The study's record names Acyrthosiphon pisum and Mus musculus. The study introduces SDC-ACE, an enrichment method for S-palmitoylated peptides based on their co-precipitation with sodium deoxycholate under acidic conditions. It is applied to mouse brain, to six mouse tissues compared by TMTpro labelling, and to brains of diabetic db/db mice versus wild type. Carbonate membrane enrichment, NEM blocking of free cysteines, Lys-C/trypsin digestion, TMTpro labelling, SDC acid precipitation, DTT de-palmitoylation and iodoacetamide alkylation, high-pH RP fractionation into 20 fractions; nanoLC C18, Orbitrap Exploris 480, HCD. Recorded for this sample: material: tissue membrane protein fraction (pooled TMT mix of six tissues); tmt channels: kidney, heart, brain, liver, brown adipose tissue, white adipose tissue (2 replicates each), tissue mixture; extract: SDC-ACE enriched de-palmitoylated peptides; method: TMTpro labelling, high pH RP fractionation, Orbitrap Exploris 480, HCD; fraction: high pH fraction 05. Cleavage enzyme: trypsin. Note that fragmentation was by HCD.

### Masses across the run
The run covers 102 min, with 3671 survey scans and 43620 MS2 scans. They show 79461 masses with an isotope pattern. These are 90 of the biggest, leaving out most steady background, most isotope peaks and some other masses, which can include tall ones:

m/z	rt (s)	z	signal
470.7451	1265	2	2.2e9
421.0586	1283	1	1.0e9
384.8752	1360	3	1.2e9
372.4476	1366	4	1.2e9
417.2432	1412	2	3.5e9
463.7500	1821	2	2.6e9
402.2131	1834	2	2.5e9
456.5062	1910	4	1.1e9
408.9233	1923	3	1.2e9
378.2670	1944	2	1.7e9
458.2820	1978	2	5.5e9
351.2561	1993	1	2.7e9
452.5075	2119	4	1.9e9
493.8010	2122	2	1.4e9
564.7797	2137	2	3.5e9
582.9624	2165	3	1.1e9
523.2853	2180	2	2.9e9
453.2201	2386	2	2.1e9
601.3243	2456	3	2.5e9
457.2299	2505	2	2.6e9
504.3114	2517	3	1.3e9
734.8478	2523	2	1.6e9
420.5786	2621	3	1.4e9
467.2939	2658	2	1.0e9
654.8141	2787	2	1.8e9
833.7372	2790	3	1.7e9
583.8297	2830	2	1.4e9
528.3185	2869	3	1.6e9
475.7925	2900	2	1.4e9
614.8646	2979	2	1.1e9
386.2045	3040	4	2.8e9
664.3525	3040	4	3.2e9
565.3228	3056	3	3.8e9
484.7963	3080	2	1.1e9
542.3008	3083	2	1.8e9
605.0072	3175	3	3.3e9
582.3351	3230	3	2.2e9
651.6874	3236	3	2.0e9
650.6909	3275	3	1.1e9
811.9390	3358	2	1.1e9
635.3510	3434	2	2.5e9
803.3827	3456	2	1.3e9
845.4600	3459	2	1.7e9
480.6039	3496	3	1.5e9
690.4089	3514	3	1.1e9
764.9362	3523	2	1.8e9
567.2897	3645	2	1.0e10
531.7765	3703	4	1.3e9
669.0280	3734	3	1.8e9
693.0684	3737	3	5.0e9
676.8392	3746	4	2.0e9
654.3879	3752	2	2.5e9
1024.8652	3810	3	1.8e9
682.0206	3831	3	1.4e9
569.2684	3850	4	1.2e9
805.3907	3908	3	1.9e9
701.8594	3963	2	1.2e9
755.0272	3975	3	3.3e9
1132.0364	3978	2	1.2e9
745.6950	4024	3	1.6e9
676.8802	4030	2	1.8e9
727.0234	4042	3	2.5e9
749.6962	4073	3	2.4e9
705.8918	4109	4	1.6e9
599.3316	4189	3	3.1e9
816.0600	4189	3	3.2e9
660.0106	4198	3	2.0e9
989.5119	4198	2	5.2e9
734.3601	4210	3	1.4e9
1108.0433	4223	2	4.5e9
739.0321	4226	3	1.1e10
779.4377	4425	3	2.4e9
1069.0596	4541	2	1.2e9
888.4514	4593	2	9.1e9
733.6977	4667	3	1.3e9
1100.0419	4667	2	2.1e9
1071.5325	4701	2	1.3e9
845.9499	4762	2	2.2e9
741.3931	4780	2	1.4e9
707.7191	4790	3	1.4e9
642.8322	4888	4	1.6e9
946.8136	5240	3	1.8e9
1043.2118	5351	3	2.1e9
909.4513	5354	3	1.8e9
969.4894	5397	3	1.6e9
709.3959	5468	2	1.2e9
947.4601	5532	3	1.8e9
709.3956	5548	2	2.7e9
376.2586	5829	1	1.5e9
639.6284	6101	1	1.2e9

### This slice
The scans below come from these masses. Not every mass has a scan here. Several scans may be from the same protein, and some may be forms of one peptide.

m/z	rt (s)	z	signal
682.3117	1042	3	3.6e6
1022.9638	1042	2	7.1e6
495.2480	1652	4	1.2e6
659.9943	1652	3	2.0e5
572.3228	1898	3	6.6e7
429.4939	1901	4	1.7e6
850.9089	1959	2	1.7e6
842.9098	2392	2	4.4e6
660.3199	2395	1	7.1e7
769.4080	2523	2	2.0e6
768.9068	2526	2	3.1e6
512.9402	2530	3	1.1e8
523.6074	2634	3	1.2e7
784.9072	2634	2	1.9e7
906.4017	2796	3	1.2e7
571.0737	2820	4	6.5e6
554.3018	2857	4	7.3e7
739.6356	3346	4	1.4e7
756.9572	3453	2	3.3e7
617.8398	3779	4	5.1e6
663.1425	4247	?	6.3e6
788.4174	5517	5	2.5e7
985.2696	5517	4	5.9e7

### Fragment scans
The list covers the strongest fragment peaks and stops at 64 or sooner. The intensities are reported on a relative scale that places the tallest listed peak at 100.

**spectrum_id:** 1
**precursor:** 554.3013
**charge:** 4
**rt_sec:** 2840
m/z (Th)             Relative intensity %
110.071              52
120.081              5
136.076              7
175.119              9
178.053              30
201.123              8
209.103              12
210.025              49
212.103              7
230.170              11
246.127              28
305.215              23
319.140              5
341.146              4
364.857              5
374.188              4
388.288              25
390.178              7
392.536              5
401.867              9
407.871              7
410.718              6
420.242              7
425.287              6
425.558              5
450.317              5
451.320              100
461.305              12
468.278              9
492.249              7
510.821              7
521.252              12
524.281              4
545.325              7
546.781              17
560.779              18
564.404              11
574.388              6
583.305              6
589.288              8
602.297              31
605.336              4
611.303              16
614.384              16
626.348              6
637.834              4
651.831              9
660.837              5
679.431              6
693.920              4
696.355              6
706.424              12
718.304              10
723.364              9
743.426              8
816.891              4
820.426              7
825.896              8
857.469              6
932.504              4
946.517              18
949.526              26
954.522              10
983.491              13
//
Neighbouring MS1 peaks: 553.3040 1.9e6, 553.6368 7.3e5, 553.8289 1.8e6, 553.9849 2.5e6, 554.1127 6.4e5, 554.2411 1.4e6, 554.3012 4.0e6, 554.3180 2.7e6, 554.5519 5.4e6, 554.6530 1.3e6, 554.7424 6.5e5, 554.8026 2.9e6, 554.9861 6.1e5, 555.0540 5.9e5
Fragment ions: y1 = 451.320; y2 = 564.404; y3 = 679.431; b1 = 468.278; b2 = 605.336; b4 = 820.426; b4++ = 410.718; b5 = 983.491; b5++ = 492.249; b6++ = 560.779; b6+++ = 374.188; b7++ = 611.303; b7+++ = 407.871; b8++ = 660.837; b9++ = 696.355; b12++ = 825.896; b7-H2O++ = 602.297; b8-H2O++ = 651.831; b12-H2O++ = 816.891; internal TV = 201.123; immonium H = 110.071; immonium Y = 136.076; intact tag = 305.215
Ranked matches:
- [TMTpro]-YHSQYHTVAGSDIK[TMTpro] | 99%
From: Phosphatidylinositol 4-kinase alpha (Pi4ka, E9Q3L2)

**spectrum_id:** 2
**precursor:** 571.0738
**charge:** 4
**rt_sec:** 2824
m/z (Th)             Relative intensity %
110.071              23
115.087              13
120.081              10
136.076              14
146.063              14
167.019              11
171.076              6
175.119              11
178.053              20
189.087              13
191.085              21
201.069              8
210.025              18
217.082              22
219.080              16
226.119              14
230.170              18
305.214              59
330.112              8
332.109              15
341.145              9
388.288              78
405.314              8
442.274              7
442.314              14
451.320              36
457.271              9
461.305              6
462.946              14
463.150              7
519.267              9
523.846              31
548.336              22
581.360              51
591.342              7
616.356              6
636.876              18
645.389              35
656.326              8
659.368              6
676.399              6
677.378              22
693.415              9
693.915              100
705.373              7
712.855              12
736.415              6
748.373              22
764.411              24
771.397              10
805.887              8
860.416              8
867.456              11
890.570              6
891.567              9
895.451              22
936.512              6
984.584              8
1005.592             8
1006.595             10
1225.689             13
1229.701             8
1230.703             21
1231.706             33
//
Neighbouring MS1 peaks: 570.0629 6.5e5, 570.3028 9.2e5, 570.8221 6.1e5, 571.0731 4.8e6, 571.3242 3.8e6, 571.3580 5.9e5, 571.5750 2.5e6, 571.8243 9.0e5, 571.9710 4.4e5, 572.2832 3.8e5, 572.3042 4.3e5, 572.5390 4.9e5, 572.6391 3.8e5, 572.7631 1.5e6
Fragment ions: y1 = 451.320; y2++ = 442.314; y3++ = 523.846; y4++ = 581.360; y5++ = 645.389; y6++ = 693.915; y6+++ = 462.946; b2 = 219.080; b4 = 463.150; b5 = 895.451; y5-NH3++ = 636.876; b2-H2O = 201.069; b3-H2O = 330.112; a2 = 191.085; a5 = 867.456; internal SED = 332.109; internal PQD = 341.145; internal EDK[TMTpro]-H2O = 659.368; internal EDK[TMTpro] = 677.378; internal SEDK[TMTpro] = 764.411; internal PQDYK[TMTpro] = 936.512; immonium Y = 136.076; intact tag = 305.214
Ranked matches:
- MSEDK[TMTpro]PQDYK[TMTpro]K[TMTpro] | 99%
From: Catenin beta-1 (Ctnnb1, Q02248)

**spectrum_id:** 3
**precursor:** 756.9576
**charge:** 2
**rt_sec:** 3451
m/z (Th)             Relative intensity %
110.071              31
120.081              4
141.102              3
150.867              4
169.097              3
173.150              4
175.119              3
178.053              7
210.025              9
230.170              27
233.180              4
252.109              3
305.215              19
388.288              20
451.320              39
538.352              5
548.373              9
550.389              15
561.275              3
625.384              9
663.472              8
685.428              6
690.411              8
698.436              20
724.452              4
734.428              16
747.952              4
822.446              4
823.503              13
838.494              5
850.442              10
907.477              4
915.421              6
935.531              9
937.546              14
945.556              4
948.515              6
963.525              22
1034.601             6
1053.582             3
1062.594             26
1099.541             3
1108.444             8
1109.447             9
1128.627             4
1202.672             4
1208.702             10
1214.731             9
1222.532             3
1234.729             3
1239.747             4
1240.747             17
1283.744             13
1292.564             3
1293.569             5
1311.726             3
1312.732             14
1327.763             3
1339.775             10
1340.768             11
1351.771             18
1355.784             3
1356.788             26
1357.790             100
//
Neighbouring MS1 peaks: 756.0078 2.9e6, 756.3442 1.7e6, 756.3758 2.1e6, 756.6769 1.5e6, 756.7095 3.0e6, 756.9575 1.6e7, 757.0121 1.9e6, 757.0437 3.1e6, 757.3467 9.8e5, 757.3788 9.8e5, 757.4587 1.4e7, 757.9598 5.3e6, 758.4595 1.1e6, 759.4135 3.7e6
Fragment ions: y1 = 451.320; y2 = 550.389; y3 = 663.472; y4 = 823.503; b4 = 690.411; b5 = 850.442; b6 = 963.525; b7 = 1062.594; a5 = 822.446; a6 = 935.531; a7 = 1034.601; p-H2O++ = 747.952; intact tag = 305.215
Ranked matches:
- [TMTpro]-SNALC[Carbamidomethyl]LVK[TMTpro] | 50%
From: non-specific serine/threonine protein kinase (A0A8R1W610, Acyrthosiphon pisum), if the peptide is right

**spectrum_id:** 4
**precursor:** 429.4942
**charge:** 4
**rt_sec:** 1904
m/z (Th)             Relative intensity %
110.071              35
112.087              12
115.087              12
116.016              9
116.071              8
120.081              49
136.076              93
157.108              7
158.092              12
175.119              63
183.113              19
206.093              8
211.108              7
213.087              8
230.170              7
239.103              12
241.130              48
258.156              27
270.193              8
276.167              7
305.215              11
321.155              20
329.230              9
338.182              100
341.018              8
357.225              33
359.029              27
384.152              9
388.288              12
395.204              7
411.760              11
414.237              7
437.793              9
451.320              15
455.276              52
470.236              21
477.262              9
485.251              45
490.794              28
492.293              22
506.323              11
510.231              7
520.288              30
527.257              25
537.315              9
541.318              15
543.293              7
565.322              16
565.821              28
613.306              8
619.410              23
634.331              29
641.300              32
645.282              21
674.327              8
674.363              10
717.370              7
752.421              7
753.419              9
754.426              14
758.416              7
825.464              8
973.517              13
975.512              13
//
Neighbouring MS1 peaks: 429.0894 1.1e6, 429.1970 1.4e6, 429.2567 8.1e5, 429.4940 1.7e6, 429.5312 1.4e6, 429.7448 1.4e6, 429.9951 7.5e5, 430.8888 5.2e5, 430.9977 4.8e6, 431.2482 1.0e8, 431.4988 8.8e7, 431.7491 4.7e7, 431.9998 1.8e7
Fragment ions: y1 = 175.119; y2 = 276.167; y4++ = 411.760; y5++ = 455.276; y6++ = 490.794; y7++ = 541.318; b2 = 270.193; b3 = 357.225; b4 = 520.288; b5 = 634.331; y1-H2O = 157.108; y1-NH3 = 158.092; y2-H2O = 258.156; b6-H2O = 717.370; a3 = 329.230; a4 = 492.293; immonium R-NH3 = 112.087; immonium Y = 136.076; intact tag = 305.215
Ranked matches:
- RLSYNTASNK[TMTpro]TR | 99%
From: Large ribosomal subunit protein eL34 (Rpl34, Q9D1R9)

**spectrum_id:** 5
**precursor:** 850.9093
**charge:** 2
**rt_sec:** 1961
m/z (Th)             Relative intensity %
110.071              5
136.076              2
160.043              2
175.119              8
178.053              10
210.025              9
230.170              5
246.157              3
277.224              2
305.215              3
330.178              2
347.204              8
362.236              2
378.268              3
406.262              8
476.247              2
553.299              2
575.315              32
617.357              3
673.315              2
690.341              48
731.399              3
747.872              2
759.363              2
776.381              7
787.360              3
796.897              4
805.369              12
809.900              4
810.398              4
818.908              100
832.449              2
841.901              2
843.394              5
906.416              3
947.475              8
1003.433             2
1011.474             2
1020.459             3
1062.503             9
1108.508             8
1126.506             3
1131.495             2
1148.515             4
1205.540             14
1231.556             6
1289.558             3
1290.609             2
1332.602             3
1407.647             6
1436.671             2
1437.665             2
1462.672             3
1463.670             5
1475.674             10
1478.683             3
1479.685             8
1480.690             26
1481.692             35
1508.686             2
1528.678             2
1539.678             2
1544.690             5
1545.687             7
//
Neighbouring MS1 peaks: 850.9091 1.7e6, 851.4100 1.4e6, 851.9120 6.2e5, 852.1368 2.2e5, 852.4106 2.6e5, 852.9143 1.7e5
Fragment ions: y1 = 175.119; y2 = 246.157; y3 = 347.204; y4 = 476.247; y5 = 575.315; y6 = 690.341; y7 = 805.369; y8 = 906.416; y9 = 1020.459; y10 = 1148.515; b1 = 406.262; b2 = 553.299; b6 = 1011.474; b7 = 1126.506; y3-NH3 = 330.178; y6-NH3 = 673.315; y7-H2O = 787.360; y9-NH3 = 1003.433; y10-NH3 = 1131.495; y11-CH4SO = 1231.556; b3-CH4SO = 617.357; b4-CH4SO = 731.399; b5-CH4SO = 832.449; b6-CH4SO = 947.475; b7-CH4SO = 1062.503; b9-CH4SO = 1290.609; b11-H2O = 1508.686; a1 = 378.268; p-CH4SO++ = 818.908; p-H2O++ = 841.901; intact tag = 305.215
Ranked matches:
- [TMTpro]-TM[Oxidation]QNTN[Deamidated]DVETAR | 99%
From: Catenin beta-1 (Ctnnb1, Q02248)

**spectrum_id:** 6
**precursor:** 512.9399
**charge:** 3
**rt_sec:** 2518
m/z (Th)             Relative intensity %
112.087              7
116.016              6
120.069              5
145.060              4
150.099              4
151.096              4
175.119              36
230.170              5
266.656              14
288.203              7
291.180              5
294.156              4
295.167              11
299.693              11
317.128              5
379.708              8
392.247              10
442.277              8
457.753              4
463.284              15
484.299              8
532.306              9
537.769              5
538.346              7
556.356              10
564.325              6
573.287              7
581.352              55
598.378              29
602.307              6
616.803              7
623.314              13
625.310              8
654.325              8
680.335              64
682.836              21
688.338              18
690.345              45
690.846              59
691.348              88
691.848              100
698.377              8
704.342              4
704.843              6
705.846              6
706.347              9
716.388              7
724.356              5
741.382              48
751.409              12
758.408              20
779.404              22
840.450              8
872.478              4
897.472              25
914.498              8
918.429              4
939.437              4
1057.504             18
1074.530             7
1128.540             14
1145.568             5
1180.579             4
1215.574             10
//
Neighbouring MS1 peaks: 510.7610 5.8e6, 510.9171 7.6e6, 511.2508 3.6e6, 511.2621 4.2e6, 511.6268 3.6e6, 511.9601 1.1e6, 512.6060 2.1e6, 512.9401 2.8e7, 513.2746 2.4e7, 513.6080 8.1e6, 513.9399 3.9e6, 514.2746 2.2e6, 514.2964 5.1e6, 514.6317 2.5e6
Fragment ions: y1 = 175.119; y2 = 288.203; y5 = 598.378; y5++ = 299.693; y6 = 758.408; y6++ = 379.708; y8 = 914.498; y8++ = 457.753; y9 = 1074.530; y9++ = 537.769; y10 = 1145.568; y10++ = 573.287; b1 = 392.247; b2 = 463.284; b3 = 623.314; b4 = 680.335; b5 = 779.404; b6 = 939.437; b9++ = 625.310; y4-NH3 = 484.299; y5-NH3 = 581.352; y5-NH3++ = 291.180; y6-NH3 = 741.382; y7-NH3 = 840.450; y8-NH3 = 897.472; y9-NH3 = 1057.504; y10-NH3 = 1128.540; a5 = 751.409; internal C[Carbamidomethyl]GV = 317.128; immonium R-NH3 = 112.087
Ranked matches:
- [TMTpro]-SAC[Carbamidomethyl]GVC[Carbamidomethyl]PGRLR | 99%
From: Large ribosomal subunit protein eL34 (Rpl34, Q9D1R9)

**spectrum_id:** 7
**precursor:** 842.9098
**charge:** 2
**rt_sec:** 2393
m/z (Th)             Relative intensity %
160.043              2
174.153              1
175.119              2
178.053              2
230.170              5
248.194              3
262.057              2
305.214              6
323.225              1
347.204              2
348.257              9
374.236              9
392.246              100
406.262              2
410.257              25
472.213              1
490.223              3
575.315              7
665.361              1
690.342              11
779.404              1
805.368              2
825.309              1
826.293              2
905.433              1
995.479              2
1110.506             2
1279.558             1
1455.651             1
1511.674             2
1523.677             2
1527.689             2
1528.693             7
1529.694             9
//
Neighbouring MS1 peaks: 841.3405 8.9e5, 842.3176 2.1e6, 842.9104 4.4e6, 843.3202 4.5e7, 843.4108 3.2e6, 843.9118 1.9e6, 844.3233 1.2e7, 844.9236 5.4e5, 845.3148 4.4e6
Relative to scan 5, the neutral mass is about 16.00 Da lighter. The peaks in common include that scan's b1, y1, y3, y5, y6 and y7. Moved by the same mass: that scan's b6 to 995.479, b7 to 1110.506.
Fragment ions: y1 = 175.119; y3 = 347.204; y5 = 575.315; y6 = 690.342; y7 = 805.368; y11 = 1279.558; b1 = 406.262; b3 = 665.361; b4 = 779.404; b6 = 995.479; b7 = 1110.506; intact tag = 305.214
Ranked matches:
- [TMTpro]-TMQNTN[Deamidated]DVETAR | 90%
From: Catenin beta-1 (Ctnnb1, Q02248)

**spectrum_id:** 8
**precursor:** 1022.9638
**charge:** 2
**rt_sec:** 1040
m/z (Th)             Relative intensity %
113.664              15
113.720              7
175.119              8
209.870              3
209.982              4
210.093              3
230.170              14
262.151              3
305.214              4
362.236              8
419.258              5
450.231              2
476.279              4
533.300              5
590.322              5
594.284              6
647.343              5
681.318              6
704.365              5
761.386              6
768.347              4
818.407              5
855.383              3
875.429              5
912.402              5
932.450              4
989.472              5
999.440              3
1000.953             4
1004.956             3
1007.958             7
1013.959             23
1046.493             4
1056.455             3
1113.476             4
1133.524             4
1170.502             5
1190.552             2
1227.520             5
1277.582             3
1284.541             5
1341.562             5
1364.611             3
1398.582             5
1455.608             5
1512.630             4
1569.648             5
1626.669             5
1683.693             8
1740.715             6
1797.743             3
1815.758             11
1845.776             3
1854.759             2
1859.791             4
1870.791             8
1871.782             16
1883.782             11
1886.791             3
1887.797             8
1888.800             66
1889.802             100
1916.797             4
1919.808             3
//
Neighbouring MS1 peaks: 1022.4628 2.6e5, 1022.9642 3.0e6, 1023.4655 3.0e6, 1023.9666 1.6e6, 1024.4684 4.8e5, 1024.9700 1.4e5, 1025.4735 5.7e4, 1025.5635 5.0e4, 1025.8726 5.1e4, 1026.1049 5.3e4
Fragment ions: y1 = 175.119; y2 = 262.151; y4 = 450.231; y6 = 594.284; y7 = 681.318; y8 = 768.347; y9 = 855.383; y10 = 912.402; y11 = 999.440; y12 = 1056.455; y13 = 1113.476; y14 = 1170.502; y15 = 1227.520; y16 = 1284.541; y17 = 1341.562; y18 = 1398.582; y19 = 1455.608; y20 = 1512.630; y21 = 1569.648; y22 = 1626.669; y23 = 1683.693; b1 = 362.236; b2 = 419.258; b3 = 476.279; b4 = 533.300; b5 = 590.322; b6 = 647.343; b7 = 704.365; b8 = 761.386; b9 = 818.407; b10 = 875.429; b11 = 932.450; b12 = 989.472; b13 = 1046.493; b14 = 1133.524; b15 = 1190.552; b16 = 1277.582; b17 = 1364.611; p-H2O++ = 1013.959; intact tag = 305.214
Ranked matches:
- [TMTpro]-GGGGGGGGGGGGGSGSSSGSSTSR | 99%
From: Phosphatidylinositol 4-kinase alpha (Pi4ka, E9Q3L2)

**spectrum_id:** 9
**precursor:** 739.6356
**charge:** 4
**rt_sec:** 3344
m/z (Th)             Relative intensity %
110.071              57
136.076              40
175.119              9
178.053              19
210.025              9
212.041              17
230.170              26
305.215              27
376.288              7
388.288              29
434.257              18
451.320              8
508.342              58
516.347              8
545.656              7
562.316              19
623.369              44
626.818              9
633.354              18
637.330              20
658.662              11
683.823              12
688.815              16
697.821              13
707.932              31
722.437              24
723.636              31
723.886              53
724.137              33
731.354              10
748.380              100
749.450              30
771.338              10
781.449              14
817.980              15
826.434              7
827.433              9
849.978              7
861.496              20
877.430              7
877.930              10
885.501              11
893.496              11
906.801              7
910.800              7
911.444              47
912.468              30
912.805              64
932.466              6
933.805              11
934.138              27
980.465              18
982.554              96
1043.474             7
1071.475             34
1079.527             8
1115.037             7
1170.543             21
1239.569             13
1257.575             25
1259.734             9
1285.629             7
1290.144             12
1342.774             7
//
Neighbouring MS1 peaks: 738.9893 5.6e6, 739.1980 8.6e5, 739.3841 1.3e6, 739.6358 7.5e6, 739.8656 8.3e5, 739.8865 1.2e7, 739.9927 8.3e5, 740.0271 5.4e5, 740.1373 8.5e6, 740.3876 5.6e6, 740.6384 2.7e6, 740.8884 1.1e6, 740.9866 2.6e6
Fragment ions: y1 = 451.320; y2 = 508.342; y3 = 623.369; y4 = 722.437; y5 = 885.501; y6 = 982.554; y7++ = 707.932; y8++ = 781.449; y9++ = 849.978; y10++ = 893.496; b1 = 434.257; b2 = 562.316; b3 = 633.354; b4 = 748.380; b5 = 911.444; b6 = 1071.475; b7 = 1170.543; b8 = 1257.575; b9++ = 697.821; b10++ = 771.338; b11+++ = 658.662; y8-CH4SO++ = 749.450; y9-CH4SO++ = 817.980; y10-CH4SO++ = 861.496; b4-NH3 = 731.354; b8-H2O = 1239.569; b9-H2O++ = 688.815; a6 = 1043.474; p-CH4SO++++ = 723.636; immonium H = 110.071; immonium Y = 136.076; intact tag = 305.215; p-CH4SO++++ 13C = 723.886; p-CH4SO++++ 13C2 = 724.137
Ranked matches:
- [TMTpro]-EQADYC[Carbamidomethyl]VSHM[Oxidation]K[TMTpro]PYVDGK[TMTpro] | 99%
From: Spectrin alpha chain, non-erythrocytic 1 (Sptan1, P16546)

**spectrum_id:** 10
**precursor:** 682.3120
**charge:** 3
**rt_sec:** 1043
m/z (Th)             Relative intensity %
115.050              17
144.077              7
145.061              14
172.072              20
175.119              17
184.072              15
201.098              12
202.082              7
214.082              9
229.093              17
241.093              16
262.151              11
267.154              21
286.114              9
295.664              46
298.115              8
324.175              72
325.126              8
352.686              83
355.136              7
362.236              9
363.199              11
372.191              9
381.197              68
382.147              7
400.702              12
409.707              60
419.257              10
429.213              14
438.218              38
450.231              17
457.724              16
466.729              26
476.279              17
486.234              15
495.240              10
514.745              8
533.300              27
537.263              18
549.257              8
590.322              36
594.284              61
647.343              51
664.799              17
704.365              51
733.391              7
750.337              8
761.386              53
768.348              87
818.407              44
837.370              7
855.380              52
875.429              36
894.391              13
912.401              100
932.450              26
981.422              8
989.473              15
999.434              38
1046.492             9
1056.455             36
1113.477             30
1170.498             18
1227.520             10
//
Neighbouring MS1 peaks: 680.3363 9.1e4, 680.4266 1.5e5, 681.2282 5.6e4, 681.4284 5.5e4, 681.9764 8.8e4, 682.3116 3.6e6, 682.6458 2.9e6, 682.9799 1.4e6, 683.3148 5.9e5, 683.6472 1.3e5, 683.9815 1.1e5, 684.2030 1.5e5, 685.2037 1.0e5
The same neutral mass as scan 8, in a different charge state and at about the same time. The peaks in common include scan 8's y8, y9, y10, y11, y12, y13, y14 and y15.
Fragment ions: y1 = 175.119; y2 = 262.151; y3 = 363.199; y4 = 450.231; y5 = 537.263; y6 = 594.284; y8 = 768.348; y9 = 855.380; y10 = 912.401; y11 = 999.434; y12 = 1056.455; y13 = 1113.477; y14 = 1170.498; y15 = 1227.520; b1 = 362.236; b2 = 419.257; b3 = 476.279; b4 = 533.300; b5 = 590.322; b6 = 647.343; b7 = 704.365; b8 = 761.386; b9 = 818.407; b10 = 875.429; b11 = 932.450; b12 = 989.473; b13 = 1046.492; y8-H2O = 750.337; y9-H2O = 837.370; y10-H2O = 894.391; y11-H2O = 981.422; a8 = 733.391; internal GG = 115.050; internal GS = 145.061; internal GGG = 172.072; internal GGS-H2O = 184.072; internal GGS = 202.082; internal GGGG = 229.093
Ranked matches:
- [TMTpro]-GGGGGGGGGGGGGSGSSSGSSTSR | 99%
From: Phosphatidylinositol 4-kinase alpha (Pi4ka, E9Q3L2)

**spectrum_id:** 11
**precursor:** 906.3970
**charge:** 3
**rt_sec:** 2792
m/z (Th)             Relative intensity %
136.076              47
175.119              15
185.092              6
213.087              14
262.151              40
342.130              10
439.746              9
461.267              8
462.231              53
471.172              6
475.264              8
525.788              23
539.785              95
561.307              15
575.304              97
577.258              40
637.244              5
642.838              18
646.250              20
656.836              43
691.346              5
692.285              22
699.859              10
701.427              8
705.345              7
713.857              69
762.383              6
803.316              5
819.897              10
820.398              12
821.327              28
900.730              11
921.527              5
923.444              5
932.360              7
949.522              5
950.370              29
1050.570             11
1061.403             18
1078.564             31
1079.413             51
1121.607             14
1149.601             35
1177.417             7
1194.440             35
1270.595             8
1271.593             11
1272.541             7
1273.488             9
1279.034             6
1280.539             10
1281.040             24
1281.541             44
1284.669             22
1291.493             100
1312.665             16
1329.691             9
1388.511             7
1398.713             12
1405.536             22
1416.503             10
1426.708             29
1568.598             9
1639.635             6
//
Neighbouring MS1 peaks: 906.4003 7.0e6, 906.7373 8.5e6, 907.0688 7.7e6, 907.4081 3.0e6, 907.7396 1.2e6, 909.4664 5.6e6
Fragment ions: y1 = 175.119; y2 = 262.151; y4 = 462.231; y5 = 577.258; y6 = 692.285; y7 = 821.327; y8 = 950.370; y9 = 1079.413; y10 = 1194.440; y11 = 1291.493; y11++ = 646.250; y12 = 1405.536; y13 = 1568.598; y14 = 1639.635; b5++ = 439.746; b6 = 949.522; b6++ = 475.264; b7 = 1078.564; b7++ = 539.785; b8 = 1149.601; b8++ = 575.304; b9 = 1312.665; b9++ = 656.836; b10 = 1426.708; b10++ = 713.857; b11++ = 762.383; b12++ = 819.897; y7-H2O = 803.316; y8-H2O = 932.360; y9-H2O = 1061.403; y10-NH3 = 1177.417; y11-H2O = 1273.488; y11-H2O++ = 637.244; y12-NH3 = 1388.511; b4-NH3 = 701.427; b10-NH3++ = 705.345; a6 = 921.527; a7 = 1050.570; a8 = 1121.607; a9 = 1284.669; a10 = 1398.713; p-NH3+++ = 900.730; internal PD-CO = 185.092; internal PD = 213.087; internal PDE = 342.130; internal PDEE = 471.172; immonium Y = 136.076; b12++ 13C = 820.398
Ranked matches:
- [TMTpro]-RASVC[Carbamidomethyl]AEAYNPDEEEDDAESR | 90%
From: cAMP-dependent protein kinase type II-beta regulatory subunit (Prkar2b, P31324)

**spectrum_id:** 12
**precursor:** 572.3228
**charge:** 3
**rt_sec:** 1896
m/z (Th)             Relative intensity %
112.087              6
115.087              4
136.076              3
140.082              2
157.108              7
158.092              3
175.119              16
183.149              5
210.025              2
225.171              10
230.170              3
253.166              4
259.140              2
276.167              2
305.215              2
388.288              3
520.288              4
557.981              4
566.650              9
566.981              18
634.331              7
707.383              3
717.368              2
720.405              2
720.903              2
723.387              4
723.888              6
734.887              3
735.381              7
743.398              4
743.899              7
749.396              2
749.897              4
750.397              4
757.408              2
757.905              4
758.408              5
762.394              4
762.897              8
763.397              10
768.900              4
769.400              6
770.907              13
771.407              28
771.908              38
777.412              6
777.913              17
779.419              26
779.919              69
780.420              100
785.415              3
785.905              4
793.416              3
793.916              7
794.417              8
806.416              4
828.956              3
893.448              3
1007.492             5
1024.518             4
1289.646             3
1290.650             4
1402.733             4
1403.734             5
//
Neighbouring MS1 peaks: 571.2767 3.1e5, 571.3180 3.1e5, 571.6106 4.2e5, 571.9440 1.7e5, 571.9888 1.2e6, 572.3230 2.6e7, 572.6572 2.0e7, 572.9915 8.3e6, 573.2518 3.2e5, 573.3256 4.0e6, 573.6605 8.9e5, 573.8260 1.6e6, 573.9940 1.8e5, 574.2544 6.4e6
Same neutral mass as scan 4, at another charge and at about the same time. Shared peaks include that scan's b4, b5, y1 and y2.
Fragment ions: y1 = 175.119; y2 = 276.167; y10++ = 723.387; b4 = 520.288; b5 = 634.331; b6 = 735.381; b7 = 806.416; b8 = 893.448; b9 = 1007.492; b10++ = 720.405; y1-H2O = 157.108; y1-NH3 = 158.092; y2-NH3 = 259.140; b2-NH3 = 253.166; b6-H2O = 717.368; a6 = 707.383; p-NH3+++ = 566.650; immonium R-NH3 = 112.087; immonium Y = 136.076; intact tag = 305.215; b10++ 13C = 720.903; y10++ 13C = 723.888
Ranked matches:
- RLSYNTASNK[TMTpro]TR | 99%
From: Large ribosomal subunit protein eL34 (Rpl34, Q9D1R9)

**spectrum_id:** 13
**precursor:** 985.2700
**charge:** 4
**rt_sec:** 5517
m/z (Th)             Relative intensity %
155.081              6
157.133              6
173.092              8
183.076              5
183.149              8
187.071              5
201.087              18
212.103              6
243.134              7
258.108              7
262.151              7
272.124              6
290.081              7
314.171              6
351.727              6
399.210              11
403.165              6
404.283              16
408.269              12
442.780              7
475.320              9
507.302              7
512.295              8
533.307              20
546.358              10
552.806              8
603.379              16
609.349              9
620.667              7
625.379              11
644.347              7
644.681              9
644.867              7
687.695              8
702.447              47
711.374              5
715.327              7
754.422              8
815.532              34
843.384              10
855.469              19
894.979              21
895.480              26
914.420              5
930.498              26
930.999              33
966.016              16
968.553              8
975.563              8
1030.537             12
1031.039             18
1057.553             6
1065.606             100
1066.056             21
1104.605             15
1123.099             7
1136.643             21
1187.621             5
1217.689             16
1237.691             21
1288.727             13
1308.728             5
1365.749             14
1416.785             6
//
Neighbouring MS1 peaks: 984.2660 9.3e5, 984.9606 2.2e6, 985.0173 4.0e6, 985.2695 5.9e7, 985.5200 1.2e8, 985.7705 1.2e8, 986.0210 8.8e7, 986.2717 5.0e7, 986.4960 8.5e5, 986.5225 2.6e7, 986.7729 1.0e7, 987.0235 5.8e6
Fragment ions: y2 = 262.151; y3 = 399.210; y4 = 512.295; y5 = 625.379; y6 = 754.422; y7 = 855.469; y8 = 968.553; y9 = 1065.606; y9++ = 533.307; y10 = 1136.643; y11 = 1237.691; y12 = 1308.728; y13 = 1365.749; b14++ = 894.979; b15++ = 930.498; b16++ = 966.016; b17++ = 1030.537; b18++ = 1066.056; y18-H2O++ = 930.999; y20-H2O++ = 1031.039; b9-H2O = 895.480; internal AT-H2O = 155.081; internal AT = 173.092; internal EA-H2O = 183.076; internal EG = 187.071; internal EA = 201.087; internal EL = 243.134; internal AEG = 258.108; internal EAA = 272.124; internal C[Carbamidomethyl]E = 290.081; internal ELA = 314.171; internal LC[Carbamidomethyl]E = 403.165
Ranked matches:
- VAAGVLC[Carbamidomethyl]ELAQDK[TMTpro]EAAEAIEAEGATAPLTELLHSR | 99%
From: Catenin beta-1 (Ctnnb1, Q02248)

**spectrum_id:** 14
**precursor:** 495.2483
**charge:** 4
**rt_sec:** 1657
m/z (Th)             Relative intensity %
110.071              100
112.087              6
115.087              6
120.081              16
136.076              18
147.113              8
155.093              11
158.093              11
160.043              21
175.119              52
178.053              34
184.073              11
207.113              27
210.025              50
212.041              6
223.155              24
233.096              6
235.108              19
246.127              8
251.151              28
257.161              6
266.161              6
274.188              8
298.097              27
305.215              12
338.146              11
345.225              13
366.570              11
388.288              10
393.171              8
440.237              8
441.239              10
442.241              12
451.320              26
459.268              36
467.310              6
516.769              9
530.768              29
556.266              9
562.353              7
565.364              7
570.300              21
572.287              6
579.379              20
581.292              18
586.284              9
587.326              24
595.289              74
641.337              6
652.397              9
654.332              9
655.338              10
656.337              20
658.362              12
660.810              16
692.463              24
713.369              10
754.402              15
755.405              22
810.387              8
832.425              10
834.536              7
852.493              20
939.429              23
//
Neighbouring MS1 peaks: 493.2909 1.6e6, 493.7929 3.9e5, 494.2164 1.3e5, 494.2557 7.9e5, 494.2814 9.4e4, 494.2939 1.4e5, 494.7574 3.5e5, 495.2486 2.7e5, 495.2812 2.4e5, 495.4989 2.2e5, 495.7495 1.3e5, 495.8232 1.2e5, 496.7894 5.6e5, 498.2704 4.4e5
Fragment ions: y1 = 175.119; y2 = 274.188; y3 = 345.225; y4 = 459.268; y5 = 587.326; y6 = 658.362; b2 = 251.151; b9++ = 530.768; b10++ = 595.289; b11++ = 660.810; y1-NH3 = 158.093; y2-NH3 = 257.161; y4-NH3 = 442.241; y5-NH3 = 570.300; y6-NH3 = 641.337; b10-H2O++ = 586.284; a2 = 223.155; immonium H = 110.071; immonium R-NH3 = 112.087
Ranked matches:
- HLTSRHQEAEMAQNAVR | 99%
From: Catenin beta-1 (Ctnnb1, Q02248)

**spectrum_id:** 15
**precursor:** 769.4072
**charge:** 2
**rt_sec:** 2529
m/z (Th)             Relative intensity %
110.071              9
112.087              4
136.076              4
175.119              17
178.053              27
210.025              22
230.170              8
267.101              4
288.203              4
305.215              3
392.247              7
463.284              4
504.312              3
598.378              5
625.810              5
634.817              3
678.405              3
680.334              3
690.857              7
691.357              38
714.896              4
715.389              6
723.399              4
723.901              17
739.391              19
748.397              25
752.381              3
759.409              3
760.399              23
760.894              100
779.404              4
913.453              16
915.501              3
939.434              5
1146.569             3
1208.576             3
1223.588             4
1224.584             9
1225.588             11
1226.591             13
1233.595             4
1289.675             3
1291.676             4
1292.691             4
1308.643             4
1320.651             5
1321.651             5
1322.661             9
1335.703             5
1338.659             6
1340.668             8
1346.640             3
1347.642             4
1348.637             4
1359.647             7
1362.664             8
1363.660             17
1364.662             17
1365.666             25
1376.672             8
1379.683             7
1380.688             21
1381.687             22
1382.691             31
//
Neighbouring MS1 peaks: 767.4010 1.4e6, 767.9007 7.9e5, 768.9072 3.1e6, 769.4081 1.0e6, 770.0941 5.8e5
Fragment ions: y1 = 175.119; y2 = 288.203; y5 = 598.378; b1 = 392.247; b2 = 463.284; b4 = 680.334; b5 = 779.404; b6 = 939.434; p-NH3++ = 760.399; immonium R-NH3 = 112.087; intact tag = 305.215; p-NH3++ 13C = 760.894
Ranked matches:
- [TMTpro]-SAC[Carbamidomethyl]GVC[Carbamidomethyl]PGRLR with an M+1 precursor | 85%
From: Large ribosomal subunit protein eL34 (Rpl34, Q9D1R9)

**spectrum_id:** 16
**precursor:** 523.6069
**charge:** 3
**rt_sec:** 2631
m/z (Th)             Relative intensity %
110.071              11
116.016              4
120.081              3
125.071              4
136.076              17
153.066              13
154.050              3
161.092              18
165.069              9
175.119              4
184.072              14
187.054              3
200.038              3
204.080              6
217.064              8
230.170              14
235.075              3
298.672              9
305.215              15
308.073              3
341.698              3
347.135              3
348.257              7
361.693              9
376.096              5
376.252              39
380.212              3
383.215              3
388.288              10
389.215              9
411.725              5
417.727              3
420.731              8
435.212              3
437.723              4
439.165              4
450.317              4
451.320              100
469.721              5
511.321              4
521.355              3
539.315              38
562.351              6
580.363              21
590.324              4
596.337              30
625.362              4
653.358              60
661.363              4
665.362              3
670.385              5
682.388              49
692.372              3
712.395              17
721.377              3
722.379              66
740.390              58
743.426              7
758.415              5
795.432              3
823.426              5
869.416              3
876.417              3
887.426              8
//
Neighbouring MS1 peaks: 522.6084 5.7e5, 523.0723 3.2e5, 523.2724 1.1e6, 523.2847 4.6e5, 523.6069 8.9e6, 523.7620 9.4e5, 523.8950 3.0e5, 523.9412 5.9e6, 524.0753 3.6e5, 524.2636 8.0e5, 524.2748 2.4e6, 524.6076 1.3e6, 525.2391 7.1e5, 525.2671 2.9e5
Fragment ions: y1 = 451.320; y3 = 682.388; y3++ = 341.698; b1 = 376.252; b2 = 539.315; b3 = 596.337; b4 = 653.358; b5 = 740.390; b6 = 887.426; y3-NH3 = 665.362; b5-H2O = 722.379; b6-CH4SO = 823.426; b6-H2O = 869.416; a1 = 348.257; a2 = 511.321; a4 = 625.362; a5 = 712.395; internal SM[Oxidation]-H2O = 217.064; internal SM[Oxidation] = 235.075; internal M[Oxidation]C[Carbamidomethyl] = 308.073; immonium Y = 136.076; intact tag = 305.215
Ranked matches:
- [TMTpro]-AYGGSM[Oxidation]C[Carbamidomethyl]AK[TMTpro] | 99%
From: Large ribosomal subunit protein eL34 (Rpl34, Q9D1R9)

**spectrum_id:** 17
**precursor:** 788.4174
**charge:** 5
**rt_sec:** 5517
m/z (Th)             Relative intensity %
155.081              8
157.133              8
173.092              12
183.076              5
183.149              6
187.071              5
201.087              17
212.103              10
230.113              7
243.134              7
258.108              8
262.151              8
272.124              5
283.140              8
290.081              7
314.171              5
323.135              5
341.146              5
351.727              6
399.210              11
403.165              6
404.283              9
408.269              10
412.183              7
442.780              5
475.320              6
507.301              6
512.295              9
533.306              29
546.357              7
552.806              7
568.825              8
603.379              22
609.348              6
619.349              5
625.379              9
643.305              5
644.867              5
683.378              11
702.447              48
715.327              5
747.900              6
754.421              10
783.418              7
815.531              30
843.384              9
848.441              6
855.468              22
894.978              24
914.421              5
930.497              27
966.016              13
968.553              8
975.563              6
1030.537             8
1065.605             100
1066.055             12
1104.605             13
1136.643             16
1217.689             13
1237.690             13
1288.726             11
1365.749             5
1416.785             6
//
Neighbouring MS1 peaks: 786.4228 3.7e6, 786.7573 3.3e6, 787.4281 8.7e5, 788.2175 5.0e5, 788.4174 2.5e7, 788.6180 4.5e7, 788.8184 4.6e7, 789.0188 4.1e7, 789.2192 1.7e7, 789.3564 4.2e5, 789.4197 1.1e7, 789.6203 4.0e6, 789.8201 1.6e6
The same neutral mass as scan 13, in a different charge state and at about the same time. The peaks in common include that scan's y6, y7, y8, y9, y9++, y10, y11 and y13.
Fragment ions: y2 = 262.151; y3 = 399.210; y4 = 512.295; y5 = 625.379; y6 = 754.421; y7 = 855.468; y8 = 968.553; y9 = 1065.605; y9++ = 533.306; y10 = 1136.643; y10++ = 568.825; y11 = 1237.690; y11++ = 619.349; y13 = 1365.749; y13++ = 683.378; y14++ = 747.900; y15++ = 783.418; b14++ = 894.978; b15++ = 930.497; b16++ = 966.016; b17++ = 1030.537; b18++ = 1066.055; internal AT-H2O = 155.081; internal AT = 173.092; internal EA-H2O = 183.076; internal EG = 187.071; internal EA = 201.087; internal GAT-H2O = 212.103; internal GAT = 230.113; internal EL = 243.134; internal AEG = 258.108; internal EAA = 272.124; internal C[Carbamidomethyl]E = 290.081; internal ELA = 314.171; internal LC[Carbamidomethyl]E = 403.165
Ranked matches:
- VAAGVLC[Carbamidomethyl]ELAQDK[TMTpro]EAAEAIEAEGATAPLTELLHSR | 99%
From: Catenin beta-1 (Ctnnb1, Q02248)

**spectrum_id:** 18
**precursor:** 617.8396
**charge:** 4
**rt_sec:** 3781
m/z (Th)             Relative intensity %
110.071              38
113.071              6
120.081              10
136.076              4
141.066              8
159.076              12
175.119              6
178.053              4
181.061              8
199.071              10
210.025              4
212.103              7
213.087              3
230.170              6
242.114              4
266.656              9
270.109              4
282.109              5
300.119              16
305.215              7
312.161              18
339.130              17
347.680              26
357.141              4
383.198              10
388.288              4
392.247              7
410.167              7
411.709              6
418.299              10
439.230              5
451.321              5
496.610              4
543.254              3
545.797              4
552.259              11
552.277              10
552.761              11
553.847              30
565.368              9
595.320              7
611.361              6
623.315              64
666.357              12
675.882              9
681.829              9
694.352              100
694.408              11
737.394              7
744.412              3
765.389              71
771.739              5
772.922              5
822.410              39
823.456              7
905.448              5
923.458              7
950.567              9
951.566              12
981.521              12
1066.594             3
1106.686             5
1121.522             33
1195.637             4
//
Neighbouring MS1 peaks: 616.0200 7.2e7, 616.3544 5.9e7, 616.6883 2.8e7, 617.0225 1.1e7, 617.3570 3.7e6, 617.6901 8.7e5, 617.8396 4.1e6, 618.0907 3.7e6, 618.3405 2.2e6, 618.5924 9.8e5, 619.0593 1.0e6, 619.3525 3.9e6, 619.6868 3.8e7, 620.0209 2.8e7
Fragment ions: y1 = 175.119; y7 = 1106.686; y7++ = 553.847; y8++ = 611.361; y9++ = 675.882; y10++ = 744.412; y10+++ = 496.610; y11++ = 772.922; b1 = 418.299; b2 = 565.368; b3 = 694.408; b4 = 823.456; b6 = 981.521; b9++ = 681.829; immonium H = 110.071; immonium F = 120.081; intact tag = 305.215
Ranked matches:
- [TMTpro]-LFEETGHEDPITK[TMTpro]TSR | 99%
From: Prolyl endopeptidase-like (Prepl, Q8C167)

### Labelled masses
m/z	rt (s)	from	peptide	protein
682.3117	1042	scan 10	[TMTpro]-GGGGGGGGGGGGGSGSSSGSSTSR	Pi4ka
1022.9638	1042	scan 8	[TMTpro]-GGGGGGGGGGGGGSGSSSGSSTSR	Pi4ka
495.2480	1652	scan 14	HLTSRHQEAEMAQNAVR	Ctnnb1
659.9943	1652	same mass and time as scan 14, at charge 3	HLTSRHQEAEMAQNAVR	Ctnnb1
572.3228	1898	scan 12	RLSYNTASNK[TMTpro]TR	Rpl34
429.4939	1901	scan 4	RLSYNTASNK[TMTpro]TR	Rpl34
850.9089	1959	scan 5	[TMTpro]-TM[Oxidation]QNTN[Deamidated]DVETAR	Ctnnb1
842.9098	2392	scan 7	[TMTpro]-TMQNTN[Deamidated]DVETAR	Ctnnb1
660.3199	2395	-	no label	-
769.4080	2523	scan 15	[TMTpro]-SAC[Carbamidomethyl]GVC[Carbamidomethyl]PGRLR with an M+1 precursor	Rpl34
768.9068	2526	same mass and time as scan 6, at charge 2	[TMTpro]-SAC[Carbamidomethyl]GVC[Carbamidomethyl]PGRLR	Rpl34
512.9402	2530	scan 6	[TMTpro]-SAC[Carbamidomethyl]GVC[Carbamidomethyl]PGRLR	Rpl34
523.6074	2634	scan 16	[TMTpro]-AYGGSM[Oxidation]C[Carbamidomethyl]AK[TMTpro]	Rpl34
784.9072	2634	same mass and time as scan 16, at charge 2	[TMTpro]-AYGGSM[Oxidation]C[Carbamidomethyl]AK[TMTpro]	Rpl34
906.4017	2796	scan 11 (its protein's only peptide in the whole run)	[TMTpro]-RASVC[Carbamidomethyl]AEAYNPDEEEDDAESR	Prkar2b (rests on one peptide)
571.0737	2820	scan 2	MSEDK[TMTpro]PQDYK[TMTpro]K[TMTpro]	Ctnnb1
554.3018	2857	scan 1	[TMTpro]-YHSQYHTVAGSDIK[TMTpro]	Pi4ka
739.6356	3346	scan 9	[TMTpro]-EQADYC[Carbamidomethyl]VSHM[Oxidation]K[TMTpro]PYVDGK[TMTpro]	Sptan1
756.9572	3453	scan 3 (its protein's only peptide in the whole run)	[TMTpro]-SNALC[Carbamidomethyl]LVK[TMTpro] (uncertain)	non-specific serine/threonine protein kinase (A0A8R1W610), if the peptide is right (rests on one peptide)
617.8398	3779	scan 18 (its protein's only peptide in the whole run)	[TMTpro]-LFEETGHEDPITK[TMTpro]TSR	Prepl (rests on one peptide)
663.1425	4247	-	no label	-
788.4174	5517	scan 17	VAAGVLC[Carbamidomethyl]ELAQDK[TMTpro]EAAEAIEAEGATAPLTELLHSR	Ctnnb1
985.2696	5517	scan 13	VAAGVLC[Carbamidomethyl]ELAQDK[TMTpro]EAAEAIEAEGATAPLTELLHSR	Ctnnb1

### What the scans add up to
- Scans 1, 8 and 10: 2 peptides of Phosphatidylinositol 4-kinase alpha (Pi4ka, E9Q3L2). These scans cover residues 8-31 and 527-540 of its 2105 residues.
- Scans 2, 5, 7, 13, 14 and 17: 4 peptides of Catenin beta-1 (Ctnnb1, Q02248). These scans cover residues 201-212, 470-486, 613-647 and 662-672 of its 781 residues.
- Scans 4, 6, 12, 15 and 16: 3 peptides of Large ribosomal subunit protein eL34 (Rpl34, Q9D1R9). These scans cover residues 10-21, 44-54 and 77-85 of its 117 residues.